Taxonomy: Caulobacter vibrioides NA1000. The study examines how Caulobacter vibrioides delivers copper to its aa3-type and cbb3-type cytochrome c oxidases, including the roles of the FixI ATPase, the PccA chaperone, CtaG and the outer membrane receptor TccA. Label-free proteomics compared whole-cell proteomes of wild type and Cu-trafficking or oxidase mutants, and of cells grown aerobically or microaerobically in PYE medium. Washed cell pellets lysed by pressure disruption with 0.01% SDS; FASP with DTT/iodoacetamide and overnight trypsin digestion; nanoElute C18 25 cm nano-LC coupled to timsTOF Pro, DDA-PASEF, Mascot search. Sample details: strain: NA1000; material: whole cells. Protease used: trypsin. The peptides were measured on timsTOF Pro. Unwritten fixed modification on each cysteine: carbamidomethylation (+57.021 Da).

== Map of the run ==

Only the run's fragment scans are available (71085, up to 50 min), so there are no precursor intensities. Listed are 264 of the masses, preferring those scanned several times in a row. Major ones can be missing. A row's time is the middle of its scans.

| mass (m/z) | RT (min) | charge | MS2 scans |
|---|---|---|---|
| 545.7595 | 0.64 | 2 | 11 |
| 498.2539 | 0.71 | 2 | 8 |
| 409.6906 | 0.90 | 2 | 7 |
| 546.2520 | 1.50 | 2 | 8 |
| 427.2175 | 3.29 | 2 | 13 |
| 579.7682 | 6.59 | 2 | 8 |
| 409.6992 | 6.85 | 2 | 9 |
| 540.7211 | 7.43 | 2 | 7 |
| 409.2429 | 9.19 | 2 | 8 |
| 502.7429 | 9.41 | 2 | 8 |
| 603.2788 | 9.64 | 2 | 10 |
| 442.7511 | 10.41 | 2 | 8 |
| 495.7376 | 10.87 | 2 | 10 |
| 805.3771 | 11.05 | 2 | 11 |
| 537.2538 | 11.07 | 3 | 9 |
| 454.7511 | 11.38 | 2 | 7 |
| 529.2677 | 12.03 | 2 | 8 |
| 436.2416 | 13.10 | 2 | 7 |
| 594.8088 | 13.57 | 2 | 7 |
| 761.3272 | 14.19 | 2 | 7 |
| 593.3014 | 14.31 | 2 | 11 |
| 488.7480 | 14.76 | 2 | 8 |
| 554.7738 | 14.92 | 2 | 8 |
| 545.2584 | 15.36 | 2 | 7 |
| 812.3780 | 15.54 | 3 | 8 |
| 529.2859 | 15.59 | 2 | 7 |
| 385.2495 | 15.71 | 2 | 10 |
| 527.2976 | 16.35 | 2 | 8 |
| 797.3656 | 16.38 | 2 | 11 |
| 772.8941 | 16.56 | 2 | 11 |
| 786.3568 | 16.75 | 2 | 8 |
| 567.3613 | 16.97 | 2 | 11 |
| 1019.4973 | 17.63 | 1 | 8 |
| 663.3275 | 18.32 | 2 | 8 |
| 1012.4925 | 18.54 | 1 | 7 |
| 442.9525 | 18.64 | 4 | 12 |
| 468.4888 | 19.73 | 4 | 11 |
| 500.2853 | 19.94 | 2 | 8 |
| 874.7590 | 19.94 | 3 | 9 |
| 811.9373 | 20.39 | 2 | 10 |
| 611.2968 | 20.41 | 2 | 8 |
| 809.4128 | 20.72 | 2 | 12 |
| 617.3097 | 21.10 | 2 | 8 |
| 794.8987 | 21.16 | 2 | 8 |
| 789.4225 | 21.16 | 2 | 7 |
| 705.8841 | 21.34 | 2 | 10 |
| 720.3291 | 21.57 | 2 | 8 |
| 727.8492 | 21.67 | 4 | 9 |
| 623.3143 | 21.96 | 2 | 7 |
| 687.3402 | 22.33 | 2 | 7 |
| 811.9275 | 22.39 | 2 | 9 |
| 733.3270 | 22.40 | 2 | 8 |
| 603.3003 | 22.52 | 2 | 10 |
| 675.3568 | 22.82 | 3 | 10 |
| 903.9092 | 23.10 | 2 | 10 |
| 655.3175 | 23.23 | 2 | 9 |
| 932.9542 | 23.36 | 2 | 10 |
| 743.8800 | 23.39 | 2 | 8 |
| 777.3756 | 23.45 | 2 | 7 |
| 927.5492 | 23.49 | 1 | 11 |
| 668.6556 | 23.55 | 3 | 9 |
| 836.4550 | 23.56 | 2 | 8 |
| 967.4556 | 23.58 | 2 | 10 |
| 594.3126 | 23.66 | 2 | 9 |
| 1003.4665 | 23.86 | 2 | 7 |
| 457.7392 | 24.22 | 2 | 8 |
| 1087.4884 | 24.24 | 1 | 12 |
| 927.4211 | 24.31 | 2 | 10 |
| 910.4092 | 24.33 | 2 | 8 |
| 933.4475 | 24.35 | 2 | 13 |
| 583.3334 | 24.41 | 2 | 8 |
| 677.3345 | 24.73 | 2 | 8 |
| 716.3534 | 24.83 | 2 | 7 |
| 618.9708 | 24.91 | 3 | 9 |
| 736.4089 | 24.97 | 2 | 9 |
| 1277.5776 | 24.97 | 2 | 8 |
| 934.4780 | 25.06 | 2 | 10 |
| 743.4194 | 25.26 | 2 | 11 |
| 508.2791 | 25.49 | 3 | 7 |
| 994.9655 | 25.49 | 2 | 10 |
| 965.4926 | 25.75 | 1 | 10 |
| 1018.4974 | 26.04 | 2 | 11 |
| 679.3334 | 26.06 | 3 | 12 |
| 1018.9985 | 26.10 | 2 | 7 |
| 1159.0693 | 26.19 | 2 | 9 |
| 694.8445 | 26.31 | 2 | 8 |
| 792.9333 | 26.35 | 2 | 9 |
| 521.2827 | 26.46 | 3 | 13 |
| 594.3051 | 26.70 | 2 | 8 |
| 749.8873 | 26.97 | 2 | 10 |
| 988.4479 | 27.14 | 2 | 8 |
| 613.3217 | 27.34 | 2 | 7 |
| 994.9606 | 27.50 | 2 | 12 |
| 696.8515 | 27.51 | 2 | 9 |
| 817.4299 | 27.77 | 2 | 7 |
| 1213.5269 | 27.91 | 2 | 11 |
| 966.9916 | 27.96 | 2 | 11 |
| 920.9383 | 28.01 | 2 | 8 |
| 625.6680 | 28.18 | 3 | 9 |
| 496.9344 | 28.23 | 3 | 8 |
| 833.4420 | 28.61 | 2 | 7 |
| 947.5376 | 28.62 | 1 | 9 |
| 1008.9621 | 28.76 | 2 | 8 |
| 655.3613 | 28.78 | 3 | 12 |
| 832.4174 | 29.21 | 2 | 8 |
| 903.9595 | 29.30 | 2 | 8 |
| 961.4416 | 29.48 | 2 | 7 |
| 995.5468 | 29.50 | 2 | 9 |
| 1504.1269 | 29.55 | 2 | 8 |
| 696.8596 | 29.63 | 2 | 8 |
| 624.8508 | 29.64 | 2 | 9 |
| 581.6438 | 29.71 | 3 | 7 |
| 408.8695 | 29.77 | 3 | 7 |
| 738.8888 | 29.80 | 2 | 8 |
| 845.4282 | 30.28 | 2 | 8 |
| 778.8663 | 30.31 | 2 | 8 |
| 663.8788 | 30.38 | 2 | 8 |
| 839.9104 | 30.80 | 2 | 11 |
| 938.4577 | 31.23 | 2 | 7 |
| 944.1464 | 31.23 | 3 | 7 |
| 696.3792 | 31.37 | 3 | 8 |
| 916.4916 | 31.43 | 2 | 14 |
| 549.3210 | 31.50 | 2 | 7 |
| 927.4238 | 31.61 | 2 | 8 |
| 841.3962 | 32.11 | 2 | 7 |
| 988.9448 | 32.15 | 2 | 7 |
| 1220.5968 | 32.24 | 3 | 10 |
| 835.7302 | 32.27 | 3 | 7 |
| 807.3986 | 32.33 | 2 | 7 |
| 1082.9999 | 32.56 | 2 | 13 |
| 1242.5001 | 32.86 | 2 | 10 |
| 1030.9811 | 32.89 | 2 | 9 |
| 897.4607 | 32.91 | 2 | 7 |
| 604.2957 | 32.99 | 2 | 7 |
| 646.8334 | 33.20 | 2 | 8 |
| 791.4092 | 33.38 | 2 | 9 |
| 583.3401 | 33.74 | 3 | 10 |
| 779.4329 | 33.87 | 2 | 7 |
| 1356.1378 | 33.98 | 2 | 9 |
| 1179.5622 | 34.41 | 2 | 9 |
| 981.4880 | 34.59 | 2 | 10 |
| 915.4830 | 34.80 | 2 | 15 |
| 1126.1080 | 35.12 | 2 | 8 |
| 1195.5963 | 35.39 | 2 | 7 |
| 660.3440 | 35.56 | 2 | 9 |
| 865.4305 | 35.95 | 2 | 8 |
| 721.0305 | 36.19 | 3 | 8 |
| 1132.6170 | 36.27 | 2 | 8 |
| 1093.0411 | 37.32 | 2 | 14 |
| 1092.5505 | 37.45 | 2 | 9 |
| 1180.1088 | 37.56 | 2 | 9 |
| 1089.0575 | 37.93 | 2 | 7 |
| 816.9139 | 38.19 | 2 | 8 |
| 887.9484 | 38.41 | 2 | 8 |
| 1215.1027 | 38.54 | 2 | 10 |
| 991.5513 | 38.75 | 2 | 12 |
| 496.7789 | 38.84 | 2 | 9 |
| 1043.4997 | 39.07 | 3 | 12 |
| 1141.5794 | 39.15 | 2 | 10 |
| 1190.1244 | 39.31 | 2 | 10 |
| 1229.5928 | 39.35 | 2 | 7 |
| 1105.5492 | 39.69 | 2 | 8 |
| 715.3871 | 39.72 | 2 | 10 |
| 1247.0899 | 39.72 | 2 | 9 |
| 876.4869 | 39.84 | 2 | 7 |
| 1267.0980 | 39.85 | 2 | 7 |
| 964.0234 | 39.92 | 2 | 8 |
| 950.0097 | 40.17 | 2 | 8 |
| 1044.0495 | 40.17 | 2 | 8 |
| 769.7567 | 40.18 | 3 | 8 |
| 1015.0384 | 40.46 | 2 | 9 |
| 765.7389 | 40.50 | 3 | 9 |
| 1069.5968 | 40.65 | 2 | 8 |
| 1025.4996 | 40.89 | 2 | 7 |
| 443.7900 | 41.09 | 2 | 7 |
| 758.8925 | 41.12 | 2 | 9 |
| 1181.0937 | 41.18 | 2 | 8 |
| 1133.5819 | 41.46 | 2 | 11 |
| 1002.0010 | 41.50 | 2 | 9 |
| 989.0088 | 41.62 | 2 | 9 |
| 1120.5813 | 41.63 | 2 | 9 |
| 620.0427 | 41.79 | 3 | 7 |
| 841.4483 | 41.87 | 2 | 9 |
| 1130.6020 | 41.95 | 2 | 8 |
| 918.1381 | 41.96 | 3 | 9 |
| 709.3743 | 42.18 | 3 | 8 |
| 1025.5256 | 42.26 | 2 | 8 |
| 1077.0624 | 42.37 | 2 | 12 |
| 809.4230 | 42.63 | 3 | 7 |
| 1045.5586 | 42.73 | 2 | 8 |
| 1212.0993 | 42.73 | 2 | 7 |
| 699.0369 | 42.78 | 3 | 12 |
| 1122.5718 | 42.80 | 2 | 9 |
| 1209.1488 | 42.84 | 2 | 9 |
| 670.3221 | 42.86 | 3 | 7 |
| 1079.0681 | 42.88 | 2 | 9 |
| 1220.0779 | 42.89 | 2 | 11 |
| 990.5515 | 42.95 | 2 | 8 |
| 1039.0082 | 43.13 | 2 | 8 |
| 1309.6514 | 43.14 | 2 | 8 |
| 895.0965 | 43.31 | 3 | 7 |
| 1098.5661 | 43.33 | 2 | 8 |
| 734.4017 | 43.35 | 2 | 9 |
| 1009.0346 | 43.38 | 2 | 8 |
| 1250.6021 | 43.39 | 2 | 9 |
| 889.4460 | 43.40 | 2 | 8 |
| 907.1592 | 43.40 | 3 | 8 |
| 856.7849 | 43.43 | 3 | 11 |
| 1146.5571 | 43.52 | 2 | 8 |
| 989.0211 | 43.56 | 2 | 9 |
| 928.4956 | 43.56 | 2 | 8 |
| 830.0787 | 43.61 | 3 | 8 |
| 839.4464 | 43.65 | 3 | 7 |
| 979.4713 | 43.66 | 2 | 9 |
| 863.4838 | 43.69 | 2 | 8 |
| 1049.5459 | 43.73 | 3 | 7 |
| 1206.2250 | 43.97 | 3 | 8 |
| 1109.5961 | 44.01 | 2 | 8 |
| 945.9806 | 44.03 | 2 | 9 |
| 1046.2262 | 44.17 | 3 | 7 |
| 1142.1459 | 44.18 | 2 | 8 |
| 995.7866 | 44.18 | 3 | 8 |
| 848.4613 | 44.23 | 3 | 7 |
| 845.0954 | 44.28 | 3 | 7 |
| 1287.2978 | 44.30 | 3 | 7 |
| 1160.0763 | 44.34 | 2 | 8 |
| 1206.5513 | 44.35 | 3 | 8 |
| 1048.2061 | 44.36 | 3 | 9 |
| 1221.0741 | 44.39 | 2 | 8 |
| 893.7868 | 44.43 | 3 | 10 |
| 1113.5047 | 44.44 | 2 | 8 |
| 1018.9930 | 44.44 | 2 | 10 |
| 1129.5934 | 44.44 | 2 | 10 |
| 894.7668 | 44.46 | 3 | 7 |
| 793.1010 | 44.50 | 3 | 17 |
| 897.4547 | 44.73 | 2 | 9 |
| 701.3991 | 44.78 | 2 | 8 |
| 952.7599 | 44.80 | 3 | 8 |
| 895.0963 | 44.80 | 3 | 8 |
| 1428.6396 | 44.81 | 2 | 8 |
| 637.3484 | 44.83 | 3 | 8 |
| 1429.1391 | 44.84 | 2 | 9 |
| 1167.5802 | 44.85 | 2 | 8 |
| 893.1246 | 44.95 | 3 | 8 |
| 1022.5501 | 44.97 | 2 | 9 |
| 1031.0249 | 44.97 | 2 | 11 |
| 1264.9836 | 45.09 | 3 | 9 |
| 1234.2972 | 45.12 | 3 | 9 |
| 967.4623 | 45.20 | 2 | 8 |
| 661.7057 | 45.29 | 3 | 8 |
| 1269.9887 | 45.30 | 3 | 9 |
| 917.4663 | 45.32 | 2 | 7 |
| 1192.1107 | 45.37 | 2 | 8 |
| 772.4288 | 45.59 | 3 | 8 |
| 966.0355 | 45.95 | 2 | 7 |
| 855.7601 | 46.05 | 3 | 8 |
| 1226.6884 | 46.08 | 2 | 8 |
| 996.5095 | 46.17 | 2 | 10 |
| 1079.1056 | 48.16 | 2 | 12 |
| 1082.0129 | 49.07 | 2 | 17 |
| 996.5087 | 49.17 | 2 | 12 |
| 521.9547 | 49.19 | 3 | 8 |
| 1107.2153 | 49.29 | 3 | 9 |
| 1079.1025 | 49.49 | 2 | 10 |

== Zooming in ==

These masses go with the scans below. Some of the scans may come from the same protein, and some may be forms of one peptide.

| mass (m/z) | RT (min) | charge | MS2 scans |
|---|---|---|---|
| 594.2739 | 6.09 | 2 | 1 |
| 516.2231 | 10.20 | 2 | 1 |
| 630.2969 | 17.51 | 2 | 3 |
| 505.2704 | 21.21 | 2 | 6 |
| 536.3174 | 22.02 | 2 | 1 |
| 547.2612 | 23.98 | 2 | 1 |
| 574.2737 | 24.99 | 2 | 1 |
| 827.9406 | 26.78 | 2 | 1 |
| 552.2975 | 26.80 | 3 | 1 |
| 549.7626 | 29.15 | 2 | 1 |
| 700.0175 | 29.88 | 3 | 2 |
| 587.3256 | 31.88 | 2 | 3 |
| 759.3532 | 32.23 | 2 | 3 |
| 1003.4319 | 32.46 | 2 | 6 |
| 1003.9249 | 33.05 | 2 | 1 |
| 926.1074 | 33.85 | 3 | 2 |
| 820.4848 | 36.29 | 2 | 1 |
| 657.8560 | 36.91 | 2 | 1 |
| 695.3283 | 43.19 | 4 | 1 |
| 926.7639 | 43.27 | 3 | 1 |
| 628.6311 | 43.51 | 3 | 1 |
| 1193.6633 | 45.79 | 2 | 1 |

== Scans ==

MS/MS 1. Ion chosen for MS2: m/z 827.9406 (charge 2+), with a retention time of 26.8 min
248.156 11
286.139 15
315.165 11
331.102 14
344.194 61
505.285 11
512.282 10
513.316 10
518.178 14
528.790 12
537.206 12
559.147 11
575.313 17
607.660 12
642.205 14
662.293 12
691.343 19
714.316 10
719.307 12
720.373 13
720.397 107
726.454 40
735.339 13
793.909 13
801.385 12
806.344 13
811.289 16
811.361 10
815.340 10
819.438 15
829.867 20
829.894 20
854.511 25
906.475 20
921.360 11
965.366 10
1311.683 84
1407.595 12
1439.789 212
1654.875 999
Ion assignments: p at 1654.875, y13 at 1439.789, y13^2+ at 720.397, y12 at 1311.683, b3 at 344.194, y6 at 726.454, y7 at 854.511, p-NH3^2+ at 819.438, y9^2+ at 528.790, b8 at 801.385, b5 at 512.282
Peptide call: SQKPASSDQPVEILR
Conf.: 0.90

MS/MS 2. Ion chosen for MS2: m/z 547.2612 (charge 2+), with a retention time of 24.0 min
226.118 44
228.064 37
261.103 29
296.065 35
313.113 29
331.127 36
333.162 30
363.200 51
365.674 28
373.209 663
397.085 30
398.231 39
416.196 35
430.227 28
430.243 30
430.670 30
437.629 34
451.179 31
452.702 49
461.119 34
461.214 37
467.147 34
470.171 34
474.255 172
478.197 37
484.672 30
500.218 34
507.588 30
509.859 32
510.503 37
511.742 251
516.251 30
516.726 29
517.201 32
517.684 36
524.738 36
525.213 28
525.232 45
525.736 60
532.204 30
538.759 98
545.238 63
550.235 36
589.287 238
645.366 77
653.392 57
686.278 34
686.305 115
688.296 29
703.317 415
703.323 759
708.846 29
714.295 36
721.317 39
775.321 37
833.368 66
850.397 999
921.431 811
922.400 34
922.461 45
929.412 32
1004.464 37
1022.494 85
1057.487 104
Ion assignments: y7 at 850.397, y8 at 921.431, y6 at 703.323, y3 at 373.209, b7-H2O at 703.317, y9^2+ at 511.742, y5 at 589.287, y4 at 474.255, y6-NH3 at 686.305, y9 at 1022.494, y7-NH3 at 833.368, y8-NH3^2+ at 452.702, b3-H2O at 226.118, b7 at 721.317, y8^2+ at 461.214, internal FNDT at 478.197, y9-H2O at 1004.464, internal NDT at 331.127, b9-H2O at 929.412, internal NDT-H2O at 313.113
Peptide call: ATAFNDTPEK
Conf.: 0.99

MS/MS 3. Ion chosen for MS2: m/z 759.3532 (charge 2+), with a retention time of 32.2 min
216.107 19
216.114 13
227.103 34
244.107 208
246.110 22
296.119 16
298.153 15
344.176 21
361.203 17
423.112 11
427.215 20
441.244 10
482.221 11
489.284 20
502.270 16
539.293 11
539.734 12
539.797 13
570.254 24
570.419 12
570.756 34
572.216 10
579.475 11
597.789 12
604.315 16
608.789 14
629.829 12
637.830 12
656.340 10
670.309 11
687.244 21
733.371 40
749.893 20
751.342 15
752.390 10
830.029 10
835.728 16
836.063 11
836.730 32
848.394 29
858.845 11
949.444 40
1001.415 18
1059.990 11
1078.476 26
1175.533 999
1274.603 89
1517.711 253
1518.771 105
Ion assignments: y9 at 1175.533, b2 at 244.107, y10 at 1274.603, y7 at 949.444, y5 at 733.371, b10-NH3^2+ at 570.756, internal PE at 227.103, y6 at 848.394, y8 at 1078.476, b10-H2O^2+ at 570.254, internal PETDED at 687.244, y2-NH3 at 344.176, internal VPET at 427.215, y3 at 489.284, y2 at 361.203, y4 at 604.315, a2 at 216.114, y8^2+ at 539.734, b6 at 670.309, internal PETDE at 572.216
Peptide call: GWVPETDEDKWR
Conf.: 0.99

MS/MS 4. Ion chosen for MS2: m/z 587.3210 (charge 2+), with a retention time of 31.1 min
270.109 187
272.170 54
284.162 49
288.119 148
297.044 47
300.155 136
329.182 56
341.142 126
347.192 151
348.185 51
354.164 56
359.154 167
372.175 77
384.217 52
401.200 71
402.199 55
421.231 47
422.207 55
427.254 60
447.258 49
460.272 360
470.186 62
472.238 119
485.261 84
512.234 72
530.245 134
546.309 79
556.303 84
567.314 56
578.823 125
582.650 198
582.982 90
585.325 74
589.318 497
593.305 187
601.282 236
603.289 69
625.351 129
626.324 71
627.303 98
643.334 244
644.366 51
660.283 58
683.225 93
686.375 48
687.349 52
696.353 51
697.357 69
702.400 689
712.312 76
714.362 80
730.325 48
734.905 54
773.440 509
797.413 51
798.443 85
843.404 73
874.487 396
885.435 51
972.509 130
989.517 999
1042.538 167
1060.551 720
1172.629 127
Ion assignments: y9 at 989.517, y10 at 1060.551, y6 at 702.400, y7 at 773.440, y5 at 589.318, y8 at 874.487, y4 at 460.272, internal ADT-H2O at 270.109, y10-H2O at 1042.538, internal ADTA at 359.154, y3 at 347.192, internal ADT at 288.119, b3 at 300.155, b5 at 472.238, internal LELE at 485.261, b7 at 714.362, internal ELE at 372.175, b6 at 585.325, b4 at 401.200, internal ALEL at 427.254, y3-H2O at 329.182, internal ELE-H2O at 354.164, b6-H2O at 567.314, b7-H2O at 696.353, a7 at 686.375
Peptide call: IADTALELEAK
Conf.: 0.99

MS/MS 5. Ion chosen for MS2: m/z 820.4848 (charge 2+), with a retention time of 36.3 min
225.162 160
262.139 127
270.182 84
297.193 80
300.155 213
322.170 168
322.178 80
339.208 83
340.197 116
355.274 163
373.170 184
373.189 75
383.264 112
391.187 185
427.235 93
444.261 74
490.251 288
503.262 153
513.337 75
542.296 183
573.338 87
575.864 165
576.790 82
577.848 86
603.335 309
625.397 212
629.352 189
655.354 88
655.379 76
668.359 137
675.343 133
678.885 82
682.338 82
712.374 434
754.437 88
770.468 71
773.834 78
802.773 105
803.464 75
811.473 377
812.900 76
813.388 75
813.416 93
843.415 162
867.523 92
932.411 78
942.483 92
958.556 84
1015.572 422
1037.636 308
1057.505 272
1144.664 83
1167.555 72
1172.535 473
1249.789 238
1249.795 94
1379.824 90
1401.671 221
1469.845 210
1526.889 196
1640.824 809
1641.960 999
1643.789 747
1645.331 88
Ion assignments: y9 at 1015.572, b8 at 811.473, y5 at 603.335, b10 at 1037.636, y4 at 490.251, b12 at 1249.789, internal GEI at 300.155, b6 at 625.397, y13 at 1469.845, y14 at 1526.889, y11^2+ at 629.352, y3 at 391.187, y3-H2O at 373.170, b11^2+ at 575.864, y2 at 262.139, b4 at 383.264, b3 at 270.182, y8 at 958.556
Peptide call: IGVINKGEIILVEDK
Conf.: 0.99

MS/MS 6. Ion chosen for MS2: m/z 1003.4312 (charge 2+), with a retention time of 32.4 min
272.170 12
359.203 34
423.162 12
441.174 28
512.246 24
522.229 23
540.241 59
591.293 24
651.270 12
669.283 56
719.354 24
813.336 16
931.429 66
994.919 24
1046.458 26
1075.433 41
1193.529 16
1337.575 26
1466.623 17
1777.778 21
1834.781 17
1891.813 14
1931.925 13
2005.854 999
Ion assignments: p at 2005.854, y8 at 931.429, b7 at 540.241, b8 at 669.283, b12 at 1075.433, y3 at 359.203, b6 at 441.174, y9 at 1046.458, y12 at 1337.575, y6 at 719.354, p-NH3^2+ at 994.919, a7 at 512.246, y5 at 591.293, b7-H2O at 522.229, y16 at 1777.778, y17 at 1834.781, y13 at 1466.623, y10 at 1193.529, b10 at 813.336, y18 at 1891.813, b6-H2O at 423.162, y2 at 272.170, b8-H2O at 651.270
Peptide call: GGGGPDVEGSFDPDQTMSPR
Conf.: 0.99

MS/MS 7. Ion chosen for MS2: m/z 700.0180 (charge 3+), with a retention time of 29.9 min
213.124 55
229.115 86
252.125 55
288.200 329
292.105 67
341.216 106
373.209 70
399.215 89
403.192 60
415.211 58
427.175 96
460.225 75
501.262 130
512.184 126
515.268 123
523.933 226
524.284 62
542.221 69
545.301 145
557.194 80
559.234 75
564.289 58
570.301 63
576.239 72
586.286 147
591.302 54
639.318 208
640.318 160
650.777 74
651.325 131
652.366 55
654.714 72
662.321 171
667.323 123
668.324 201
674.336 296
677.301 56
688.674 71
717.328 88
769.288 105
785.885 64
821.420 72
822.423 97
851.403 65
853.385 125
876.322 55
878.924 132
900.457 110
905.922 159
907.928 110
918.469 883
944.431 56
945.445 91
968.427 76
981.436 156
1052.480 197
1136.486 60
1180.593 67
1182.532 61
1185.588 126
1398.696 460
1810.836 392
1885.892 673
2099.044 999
Ion assignments: y8 at 918.469, y18 at 1885.892, b18 at 1810.836, y2 at 288.200, y6 at 674.336, b13^2+ at 639.318, b11 at 1052.480, y19^3+ at 662.321, b18^2+ at 905.922, b10 at 981.436, y17^3+ at 586.286, y5 at 545.301, y17^2+ at 878.924, b8 at 853.385, y9-NH3^2+ at 515.268, b6 at 667.323, y8-H2O at 900.457, y7 at 821.420, b12 at 1180.593
Peptide call: LVEGMHGEGAAKPFEAADIR
Conf.: 0.99
Further peaks fit a co-eluting peptide: TLSAQMEGQLPPK (2+), giving y3 at 341.216, b4 at 373.209, b5 at 501.262, y11 at 1185.588

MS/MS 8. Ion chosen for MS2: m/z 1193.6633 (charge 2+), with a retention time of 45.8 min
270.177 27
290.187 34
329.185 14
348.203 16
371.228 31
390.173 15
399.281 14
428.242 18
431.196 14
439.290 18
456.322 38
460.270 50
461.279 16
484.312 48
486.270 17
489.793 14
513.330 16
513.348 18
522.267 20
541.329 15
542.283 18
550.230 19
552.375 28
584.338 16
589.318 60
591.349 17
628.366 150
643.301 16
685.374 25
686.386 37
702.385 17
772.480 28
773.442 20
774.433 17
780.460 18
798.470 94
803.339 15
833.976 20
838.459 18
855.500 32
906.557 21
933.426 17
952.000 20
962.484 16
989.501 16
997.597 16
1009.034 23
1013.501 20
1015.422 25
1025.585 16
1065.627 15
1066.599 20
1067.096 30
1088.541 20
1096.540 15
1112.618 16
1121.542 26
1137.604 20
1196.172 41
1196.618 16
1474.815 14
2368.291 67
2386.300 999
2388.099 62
Compared with scan 4, this peptide measures about 1212.68 Da heavier. The peaks in common include that scan's y4, y5, y7 and y9.
Ion assignments: p at 2386.300, b7 at 628.366, b9 at 798.470, y5 at 589.318, y4 at 460.270, b5 at 484.312, b10 at 855.500, b4 at 371.228, y6-NH3 at 685.374, y7 at 773.442, y20^2+ at 952.000, b9-H2O at 780.460, a12 at 997.597, b12 at 1025.585, y9 at 989.501, b13 at 1112.618, b6 at 541.329, y14 at 1474.815, y3-H2O at 329.185
Peptide call: TGVILGSGIGGLSTIADTALELEAK
Conf.: 0.99

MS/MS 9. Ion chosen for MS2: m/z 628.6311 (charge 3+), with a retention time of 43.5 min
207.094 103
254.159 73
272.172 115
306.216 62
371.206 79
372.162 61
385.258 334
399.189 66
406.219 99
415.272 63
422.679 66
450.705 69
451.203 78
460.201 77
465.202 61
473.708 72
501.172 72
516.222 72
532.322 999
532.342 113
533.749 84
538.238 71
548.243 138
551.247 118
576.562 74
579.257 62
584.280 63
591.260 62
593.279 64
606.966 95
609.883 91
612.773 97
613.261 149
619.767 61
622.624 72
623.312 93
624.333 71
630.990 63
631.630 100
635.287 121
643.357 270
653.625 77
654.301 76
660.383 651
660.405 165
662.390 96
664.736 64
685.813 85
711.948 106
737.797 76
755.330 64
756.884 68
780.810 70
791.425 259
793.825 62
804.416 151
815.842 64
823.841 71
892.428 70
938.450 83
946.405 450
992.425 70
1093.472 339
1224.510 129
Ion assignments: y4 at 532.322, y5 at 660.383, b9 at 946.405, b10 at 1093.472, y3 at 385.258, y5-NH3 at 643.357, y6 at 791.425, b11 at 1224.510, internal PADFGF at 635.287, y2 at 272.172, y2-H2O at 254.159, b9^2+ at 473.708, p-H2O^3+ at 622.624, b5-H2O at 538.238
Peptide call: TYGHPADFGFMQFIPR
Conf.: 0.90

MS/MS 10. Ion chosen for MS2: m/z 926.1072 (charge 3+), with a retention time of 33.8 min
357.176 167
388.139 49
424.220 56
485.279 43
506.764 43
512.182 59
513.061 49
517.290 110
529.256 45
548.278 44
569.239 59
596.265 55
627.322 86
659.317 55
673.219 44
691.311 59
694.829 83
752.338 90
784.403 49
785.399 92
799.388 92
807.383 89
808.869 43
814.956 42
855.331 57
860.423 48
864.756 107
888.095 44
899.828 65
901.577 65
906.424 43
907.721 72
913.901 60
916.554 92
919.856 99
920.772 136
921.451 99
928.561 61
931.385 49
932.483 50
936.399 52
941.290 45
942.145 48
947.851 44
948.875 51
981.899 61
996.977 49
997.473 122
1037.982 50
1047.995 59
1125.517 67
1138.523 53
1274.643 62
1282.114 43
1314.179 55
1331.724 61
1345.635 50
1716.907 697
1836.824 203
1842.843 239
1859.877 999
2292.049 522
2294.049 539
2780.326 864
Ion assignments: y22 at 2292.049, b4 at 357.176, y5 at 517.290, b18^2+ at 921.451, y15^2+ at 752.338, b13^2+ at 694.829, y13^2+ at 659.317, y19^2+ at 996.977, b5 at 485.279
Peptide call: DAGLKPSDINYVN(+0.98)AHGTSTMADGIEAK
Conf.: 0.50
Other contenders: DAGLKPSDIN(+0.98)YVNAHGTSTMADGIEAK - 0.20; anything else - 0.30
The fragments leave the site open.

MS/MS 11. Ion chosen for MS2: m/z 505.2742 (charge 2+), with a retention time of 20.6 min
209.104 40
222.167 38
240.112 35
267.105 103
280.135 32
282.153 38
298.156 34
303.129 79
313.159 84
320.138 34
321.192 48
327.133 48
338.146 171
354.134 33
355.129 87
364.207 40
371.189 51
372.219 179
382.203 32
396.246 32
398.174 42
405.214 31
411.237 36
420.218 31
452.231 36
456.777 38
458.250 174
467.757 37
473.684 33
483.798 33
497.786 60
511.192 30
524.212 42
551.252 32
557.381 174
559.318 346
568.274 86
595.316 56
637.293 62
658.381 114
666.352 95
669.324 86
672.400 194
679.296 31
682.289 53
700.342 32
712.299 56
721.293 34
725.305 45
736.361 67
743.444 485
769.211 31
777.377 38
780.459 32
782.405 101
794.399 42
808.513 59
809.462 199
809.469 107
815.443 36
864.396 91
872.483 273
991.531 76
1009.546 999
Ion assignments: p at 1009.546, y7 at 743.444, y8 at 872.483, y6 at 672.400, y7^2+ at 372.219, y5 at 557.381, b3 at 338.146, b2 at 267.105, b7 at 736.361, b6 at 637.293, internal ADAL at 371.189, b5 at 524.212, b3-H2O at 320.138
Peptide call: HEADALVVR
Conf.: 0.99

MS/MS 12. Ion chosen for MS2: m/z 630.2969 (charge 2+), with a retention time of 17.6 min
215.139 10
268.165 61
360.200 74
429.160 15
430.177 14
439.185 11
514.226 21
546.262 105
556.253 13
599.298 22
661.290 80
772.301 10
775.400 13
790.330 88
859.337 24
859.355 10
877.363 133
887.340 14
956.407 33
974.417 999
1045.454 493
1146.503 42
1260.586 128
Ion assignments: y10 at 974.417, y11 at 1045.454, y9 at 877.363, y6 at 546.262, y8 at 790.330, y7 at 661.290, y4 at 360.200, b3-H2O at 268.165, y12 at 1146.503, y10-H2O at 956.407, b6 at 599.298, y11-H2O^2+ at 514.226, internal PSED at 429.160, y9-H2O^2+ at 430.177, y9^2+ at 439.185, y9-H2O at 859.355, b2 at 215.139
Peptide call: ITAPSEDGEGGAR
Conf.: 0.99

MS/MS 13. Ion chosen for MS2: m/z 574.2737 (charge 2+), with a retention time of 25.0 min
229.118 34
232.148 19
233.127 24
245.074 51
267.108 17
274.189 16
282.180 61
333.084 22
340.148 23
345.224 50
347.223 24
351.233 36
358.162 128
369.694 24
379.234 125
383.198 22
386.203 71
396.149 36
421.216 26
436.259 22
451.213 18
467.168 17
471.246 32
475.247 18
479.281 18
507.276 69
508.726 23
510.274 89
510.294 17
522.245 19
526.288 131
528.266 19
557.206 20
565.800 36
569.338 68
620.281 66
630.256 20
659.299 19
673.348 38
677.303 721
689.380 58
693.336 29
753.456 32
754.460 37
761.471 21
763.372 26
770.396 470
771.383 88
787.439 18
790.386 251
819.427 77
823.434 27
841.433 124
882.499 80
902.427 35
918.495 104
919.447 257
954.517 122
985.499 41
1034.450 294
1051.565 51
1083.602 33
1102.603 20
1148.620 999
Ion assignments: nothing assigned
Peptide call: none found

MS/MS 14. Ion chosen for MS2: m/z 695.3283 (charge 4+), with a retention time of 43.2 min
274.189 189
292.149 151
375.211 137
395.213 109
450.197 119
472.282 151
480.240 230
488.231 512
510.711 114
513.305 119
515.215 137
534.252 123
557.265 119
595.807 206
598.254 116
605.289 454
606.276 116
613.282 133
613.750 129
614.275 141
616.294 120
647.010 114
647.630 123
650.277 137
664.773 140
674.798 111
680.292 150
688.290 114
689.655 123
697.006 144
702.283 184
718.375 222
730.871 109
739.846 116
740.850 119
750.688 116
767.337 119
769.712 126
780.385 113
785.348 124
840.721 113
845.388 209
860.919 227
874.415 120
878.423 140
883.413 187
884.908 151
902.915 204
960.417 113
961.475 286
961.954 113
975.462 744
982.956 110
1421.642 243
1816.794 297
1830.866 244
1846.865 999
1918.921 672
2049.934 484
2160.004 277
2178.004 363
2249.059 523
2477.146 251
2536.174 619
Ion assignments: y8 at 975.462, y17 at 1918.921, y20 at 2249.059, y8^2+ at 488.231, y18 at 2049.934, y5 at 605.289, y19 at 2178.004, y19-H2O at 2160.004, y22 at 2477.146, y16-NH3 at 1830.866, b14-NH3 at 1421.642, y6 at 718.375, y23^3+ at 845.388, y2 at 274.189, internal PCIDSE at 702.283
Peptide call: MLGPMAQMAGALEHHDLPCIDSEVR
Conf.: 0.90

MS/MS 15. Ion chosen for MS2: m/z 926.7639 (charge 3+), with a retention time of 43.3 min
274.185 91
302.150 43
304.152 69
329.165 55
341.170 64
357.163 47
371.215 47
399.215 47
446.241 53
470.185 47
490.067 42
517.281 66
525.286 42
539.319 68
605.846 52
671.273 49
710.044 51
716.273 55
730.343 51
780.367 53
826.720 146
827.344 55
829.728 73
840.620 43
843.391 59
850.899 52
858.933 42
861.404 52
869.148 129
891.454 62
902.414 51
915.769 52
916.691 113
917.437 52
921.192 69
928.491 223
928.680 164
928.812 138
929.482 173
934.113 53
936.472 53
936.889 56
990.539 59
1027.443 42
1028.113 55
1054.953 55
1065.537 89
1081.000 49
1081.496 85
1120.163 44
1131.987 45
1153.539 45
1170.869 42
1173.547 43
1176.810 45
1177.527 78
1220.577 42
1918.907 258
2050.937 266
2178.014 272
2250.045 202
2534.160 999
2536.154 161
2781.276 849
The same neutral mass as scan 14, at another charge and at about the same time. Shared peaks include scan 14's y2, y17 and y19.
Ion assignments: y23 at 2534.160, y19 at 2178.014, y17 at 1918.907, y2 at 274.185, y19-NH3^2+ M+1 at 1081.496, y12-H2O^2+ at 730.343, b17^2+ at 902.414, y19-NH3^2+ at 1081.000, b3 at 302.150
Peptide call: MLGPMAQMAGALEHHDLPCIDSEVR
Conf.: 0.90

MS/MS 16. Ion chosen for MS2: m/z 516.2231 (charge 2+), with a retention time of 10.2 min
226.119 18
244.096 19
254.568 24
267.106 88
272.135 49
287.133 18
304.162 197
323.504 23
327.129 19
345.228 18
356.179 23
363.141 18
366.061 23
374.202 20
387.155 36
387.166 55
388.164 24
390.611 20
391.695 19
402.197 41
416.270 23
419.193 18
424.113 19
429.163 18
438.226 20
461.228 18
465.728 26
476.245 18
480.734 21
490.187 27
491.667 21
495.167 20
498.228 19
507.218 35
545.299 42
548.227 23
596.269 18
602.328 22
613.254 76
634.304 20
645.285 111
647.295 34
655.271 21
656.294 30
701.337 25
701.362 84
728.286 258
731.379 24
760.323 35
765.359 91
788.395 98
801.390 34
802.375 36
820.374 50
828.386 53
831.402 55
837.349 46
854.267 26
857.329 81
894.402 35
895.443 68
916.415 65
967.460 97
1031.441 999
Ion assignments: p at 1031.441, b6 at 728.286, y2 at 304.162, y5 at 645.285, b7 at 857.329, b5 at 613.254, y7 at 916.415, b3 at 387.166, b2 at 272.135, p-H2O^2+ at 507.218, y6 at 760.323, y4 at 548.227, internal RDPE at 498.228, y2-NH3 at 287.133, y3 at 419.193, b7^2+ at 429.163
Peptide call: DRDPEDER
Conf.: 0.99

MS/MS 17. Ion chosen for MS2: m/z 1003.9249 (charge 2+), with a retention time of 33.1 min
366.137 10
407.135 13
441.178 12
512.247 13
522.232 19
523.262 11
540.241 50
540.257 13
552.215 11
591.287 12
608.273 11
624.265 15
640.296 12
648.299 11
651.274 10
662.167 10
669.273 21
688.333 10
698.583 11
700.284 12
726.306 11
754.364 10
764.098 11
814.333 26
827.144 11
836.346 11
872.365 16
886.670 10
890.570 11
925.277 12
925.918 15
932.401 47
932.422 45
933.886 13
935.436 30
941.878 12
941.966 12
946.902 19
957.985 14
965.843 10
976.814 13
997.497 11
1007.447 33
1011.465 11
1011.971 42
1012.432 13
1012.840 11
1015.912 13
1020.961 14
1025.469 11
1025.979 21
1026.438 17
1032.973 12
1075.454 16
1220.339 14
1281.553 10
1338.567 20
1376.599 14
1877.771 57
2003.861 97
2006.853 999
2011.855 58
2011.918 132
Compared with scan 6, the neutral mass is about 0.99 Da heavier. Recurring here: scan 6's b6, b7, b8 and y5. Moved by the same mass: that scan's y8 to 932.422, y12 to 1338.567.
Ion assignments: p at 2006.853, b7 at 540.241, y8 at 932.422, b8 at 669.273, y12 at 1338.567, b7-H2O at 522.232, y18^2+ at 946.902, a7 at 512.247, y5 at 591.287, b6 at 441.178, b9 at 726.306, b8-H2O at 651.274, y11 at 1281.553
Peptide call: GGGGPDVEGSFDPDQ(+0.98)TMSPR
Conf.: 0.85
Other contenders: anything else - 0.15

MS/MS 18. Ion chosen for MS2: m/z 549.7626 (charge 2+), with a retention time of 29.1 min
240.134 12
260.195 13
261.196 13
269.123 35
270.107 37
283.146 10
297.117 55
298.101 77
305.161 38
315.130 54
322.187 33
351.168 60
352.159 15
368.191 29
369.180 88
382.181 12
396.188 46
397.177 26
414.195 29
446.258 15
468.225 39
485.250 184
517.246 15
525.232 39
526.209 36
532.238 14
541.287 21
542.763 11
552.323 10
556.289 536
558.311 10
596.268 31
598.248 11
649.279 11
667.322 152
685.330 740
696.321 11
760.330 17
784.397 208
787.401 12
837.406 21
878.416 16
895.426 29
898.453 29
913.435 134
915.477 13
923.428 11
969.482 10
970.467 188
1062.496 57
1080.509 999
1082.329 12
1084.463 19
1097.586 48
Ion assignments: y5 at 685.330, y4 at 556.289, y6 at 784.397, y8 at 970.467, y3 at 485.250, y5-H2O at 667.322, y7 at 913.435, b3-NH3 at 298.101, b3-H2O at 297.117, b3 at 315.130, b4-H2O at 396.188, y3-NH3 at 468.225, b5-H2O at 525.232, y2-NH3 at 305.161, b5-NH3 at 526.209, y2 at 322.187, b6-H2O at 596.268, b4 at 414.195, y7-H2O at 895.426, b4-NH3 at 397.177
Peptide call: QGEVEAYFR
Conf.: 0.99

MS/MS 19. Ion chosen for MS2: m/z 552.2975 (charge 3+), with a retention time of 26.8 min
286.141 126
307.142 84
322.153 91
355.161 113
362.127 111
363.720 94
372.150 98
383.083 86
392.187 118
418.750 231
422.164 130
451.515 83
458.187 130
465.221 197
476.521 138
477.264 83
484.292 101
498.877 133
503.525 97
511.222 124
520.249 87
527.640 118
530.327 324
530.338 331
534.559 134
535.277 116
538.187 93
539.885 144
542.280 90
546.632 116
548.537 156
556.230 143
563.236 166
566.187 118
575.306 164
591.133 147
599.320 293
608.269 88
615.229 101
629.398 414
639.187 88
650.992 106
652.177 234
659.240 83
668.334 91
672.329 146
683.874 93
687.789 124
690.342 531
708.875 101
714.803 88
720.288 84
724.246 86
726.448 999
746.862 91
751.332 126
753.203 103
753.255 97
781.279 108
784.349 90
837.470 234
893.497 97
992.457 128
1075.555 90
Ion assignments: y6 at 726.448, y5 at 629.398, y4 at 530.327, b6 at 599.320, y7-NH3 at 837.470, y7-H2O^2+ at 418.750, b9^2+ at 465.221, internal PASSD at 458.187, b8-H2O^2+ at 392.187, b7-H2O at 668.334, b8-NH3 at 784.349
Peptide call: SQKPASSDQPVEILR
Conf.: 0.90

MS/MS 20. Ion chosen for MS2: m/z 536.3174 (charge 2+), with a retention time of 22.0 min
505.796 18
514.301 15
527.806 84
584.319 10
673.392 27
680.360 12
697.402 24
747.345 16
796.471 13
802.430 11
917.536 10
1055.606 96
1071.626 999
Ion assignments: p at 1071.626, p-NH3^2+ at 527.806, y7 at 673.392, b7 at 697.402, b8 at 796.471, b6 at 584.319
Peptide call: RLEAGGLVTR
Conf.: 0.90

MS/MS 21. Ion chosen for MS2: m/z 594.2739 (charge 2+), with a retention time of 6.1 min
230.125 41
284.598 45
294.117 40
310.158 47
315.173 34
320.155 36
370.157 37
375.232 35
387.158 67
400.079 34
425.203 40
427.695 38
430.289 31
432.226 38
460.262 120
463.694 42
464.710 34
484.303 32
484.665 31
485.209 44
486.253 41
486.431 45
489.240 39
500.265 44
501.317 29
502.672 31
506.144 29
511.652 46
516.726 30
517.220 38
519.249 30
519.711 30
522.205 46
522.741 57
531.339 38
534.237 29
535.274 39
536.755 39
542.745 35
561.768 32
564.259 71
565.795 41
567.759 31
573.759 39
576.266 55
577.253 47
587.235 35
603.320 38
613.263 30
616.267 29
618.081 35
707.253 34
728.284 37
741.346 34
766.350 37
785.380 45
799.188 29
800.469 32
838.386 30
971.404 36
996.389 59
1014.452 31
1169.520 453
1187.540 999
Against scan 16, the neutral mass is about 156.10 Da heavier. The peaks in common include that scan's b3, b5 and b6. Shifted by that mass: that scan's y2 to 460.262 (y3 here).
Ion assignments: p at 1187.540, y3 at 460.262, b3 at 387.158, b8-NH3 at 996.389, y8^2+ at 536.755, b6 at 728.284, b5 at 613.263
Peptide call: DRDPEDERR
Conf.: 0.90

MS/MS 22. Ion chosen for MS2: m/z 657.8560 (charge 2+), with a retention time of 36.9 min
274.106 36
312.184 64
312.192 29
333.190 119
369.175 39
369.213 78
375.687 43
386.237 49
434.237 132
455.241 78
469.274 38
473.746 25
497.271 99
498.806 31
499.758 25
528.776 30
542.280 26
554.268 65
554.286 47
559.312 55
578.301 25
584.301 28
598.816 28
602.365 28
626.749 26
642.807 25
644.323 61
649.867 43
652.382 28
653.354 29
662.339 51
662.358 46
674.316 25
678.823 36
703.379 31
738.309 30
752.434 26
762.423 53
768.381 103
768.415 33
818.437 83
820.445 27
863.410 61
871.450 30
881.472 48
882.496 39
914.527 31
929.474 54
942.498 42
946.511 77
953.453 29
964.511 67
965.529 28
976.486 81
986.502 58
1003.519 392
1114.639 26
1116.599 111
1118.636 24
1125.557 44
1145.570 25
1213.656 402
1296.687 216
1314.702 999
Ion assignments: p at 1314.702, y11 at 1213.656, y9 at 1003.519, y3 at 434.237, y2 at 333.190, y10 at 1116.599, b8 at 768.381, b5 at 497.271, y7 at 818.437, b4 at 369.213, y8 at 946.511, b10-H2O at 964.511, y9-NH3 at 986.502, y8-NH3 at 929.474, b9 at 881.472, b6 at 554.286, y5 at 662.358, a5 at 469.274, b3 at 312.192, b7 at 653.354, y11-NH3^2+ at 598.816, y8^2+ at 473.746
Peptide call: TPLGQGVDITWK
Conf.: 0.99

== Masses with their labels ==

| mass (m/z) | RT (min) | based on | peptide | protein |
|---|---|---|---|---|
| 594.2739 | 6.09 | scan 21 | DRDPEDERR | MarR-family transcriptional regulator (A0A0H3C6T1) |
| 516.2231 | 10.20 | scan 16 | DRDPEDER | MarR-family transcriptional regulator (A0A0H3C6T1) |
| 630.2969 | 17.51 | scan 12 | ITAPSEDGEGGAR | 3-oxoacyl-[acyl-carrier-protein] synthase 2 (A0A0H3CA77) |
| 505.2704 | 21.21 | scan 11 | HEADALVVR | alpha-L-fucosidase (A0A0H3C6F1) |
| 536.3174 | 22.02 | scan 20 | RLEAGGLVTR | MarR-family transcriptional regulator (A0A0H3C6T1) |
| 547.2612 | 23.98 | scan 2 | ATAFNDTPEK | 3-oxoacyl-[acyl-carrier-protein] synthase 2 (A0A0H3CA77) |
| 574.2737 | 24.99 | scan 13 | unassigned | - |
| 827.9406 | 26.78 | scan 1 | SQKPASSDQPVEILR | MarR-family transcriptional regulator (A0A0H3C6T1) |
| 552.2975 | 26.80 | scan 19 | SQKPASSDQPVEILR | MarR-family transcriptional regulator (A0A0H3C6T1) |
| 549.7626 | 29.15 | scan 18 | QGEVEAYFR | Glutathione peroxidase (A0A0H3CBN3) |
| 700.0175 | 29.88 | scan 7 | LVEGMHGEGAAKPFEAADIR | alpha-L-fucosidase (A0A0H3C6F1) |
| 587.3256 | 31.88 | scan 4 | IADTALELEAK | 3-oxoacyl-[acyl-carrier-protein] synthase 2 (A0A0H3CA77) |
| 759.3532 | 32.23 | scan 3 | GWVPETDEDKWR | 3-oxoacyl-[acyl-carrier-protein] synthase 2 (A0A0H3CA77) |
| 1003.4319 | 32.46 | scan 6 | GGGGPDVEGSFDPDQTMSPR | 3-oxoacyl-[acyl-carrier-protein] synthase 2 (A0A0H3CA77) |
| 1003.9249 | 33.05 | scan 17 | GGGGPDVEGSFDPDQ(+0.98)TMSPR | 3-oxoacyl-[acyl-carrier-protein] synthase 2 (A0A0H3CA77) |
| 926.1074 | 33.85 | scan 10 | DAGLKPSDINYVN(+0.98)AHGTSTMADGIEAK (uncertain) | 3-oxoacyl-[acyl-carrier-protein] synthase 2 (A0A0H3CA77), if the peptide is right |
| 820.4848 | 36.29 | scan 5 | IGVINKGEIILVEDK | ABC transporter ATP-binding protein (A0A0H3CCD9) |
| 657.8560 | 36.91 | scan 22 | TPLGQGVDITWK | 3-oxoacyl-[acyl-carrier-protein] synthase 2 (A0A0H3CA77) |
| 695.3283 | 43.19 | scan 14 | MLGPMAQMAGALEHHDLPCIDSEVR | Magnesium and cobalt transport protein CorA (A0A0H3CBZ0) |
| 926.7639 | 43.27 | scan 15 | MLGPMAQMAGALEHHDLPCIDSEVR | Magnesium and cobalt transport protein CorA (A0A0H3CBZ0) |
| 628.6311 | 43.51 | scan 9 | TYGHPADFGFMQFIPR | alpha-L-fucosidase (A0A0H3C6F1) |
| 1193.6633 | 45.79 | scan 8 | TGVILGSGIGGLSTIADTALELEAK | 3-oxoacyl-[acyl-carrier-protein] synthase 2 (A0A0H3CA77) |

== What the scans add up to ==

- Scans 1, 16, 19, 20 and 21: 4 peptides of MarR-family transcriptional regulator (CCNA_00962, A0A0H3C6T1). These scans cover residues 2-16 and 84-102 of its 148 residues.
- Scans 2, 3, 4, 6, 8, 12, 17 and 22: 7 peptides of 3-oxoacyl-[acyl-carrier-protein] synthase 2 (CCNA_01750, A0A0H3CA77). These scans cover residues 13-24, 59-78, 102-138, 223-232 and 284-296 of its 426 residues. Scan 10 may belong here too.
- Scans 7, 9 and 11: 3 peptides of alpha-L-fucosidase (CCNA_00837, A0A0H3C6F1). These scans cover residues 95-110, 443-462 and 510-518 of its 538 residues.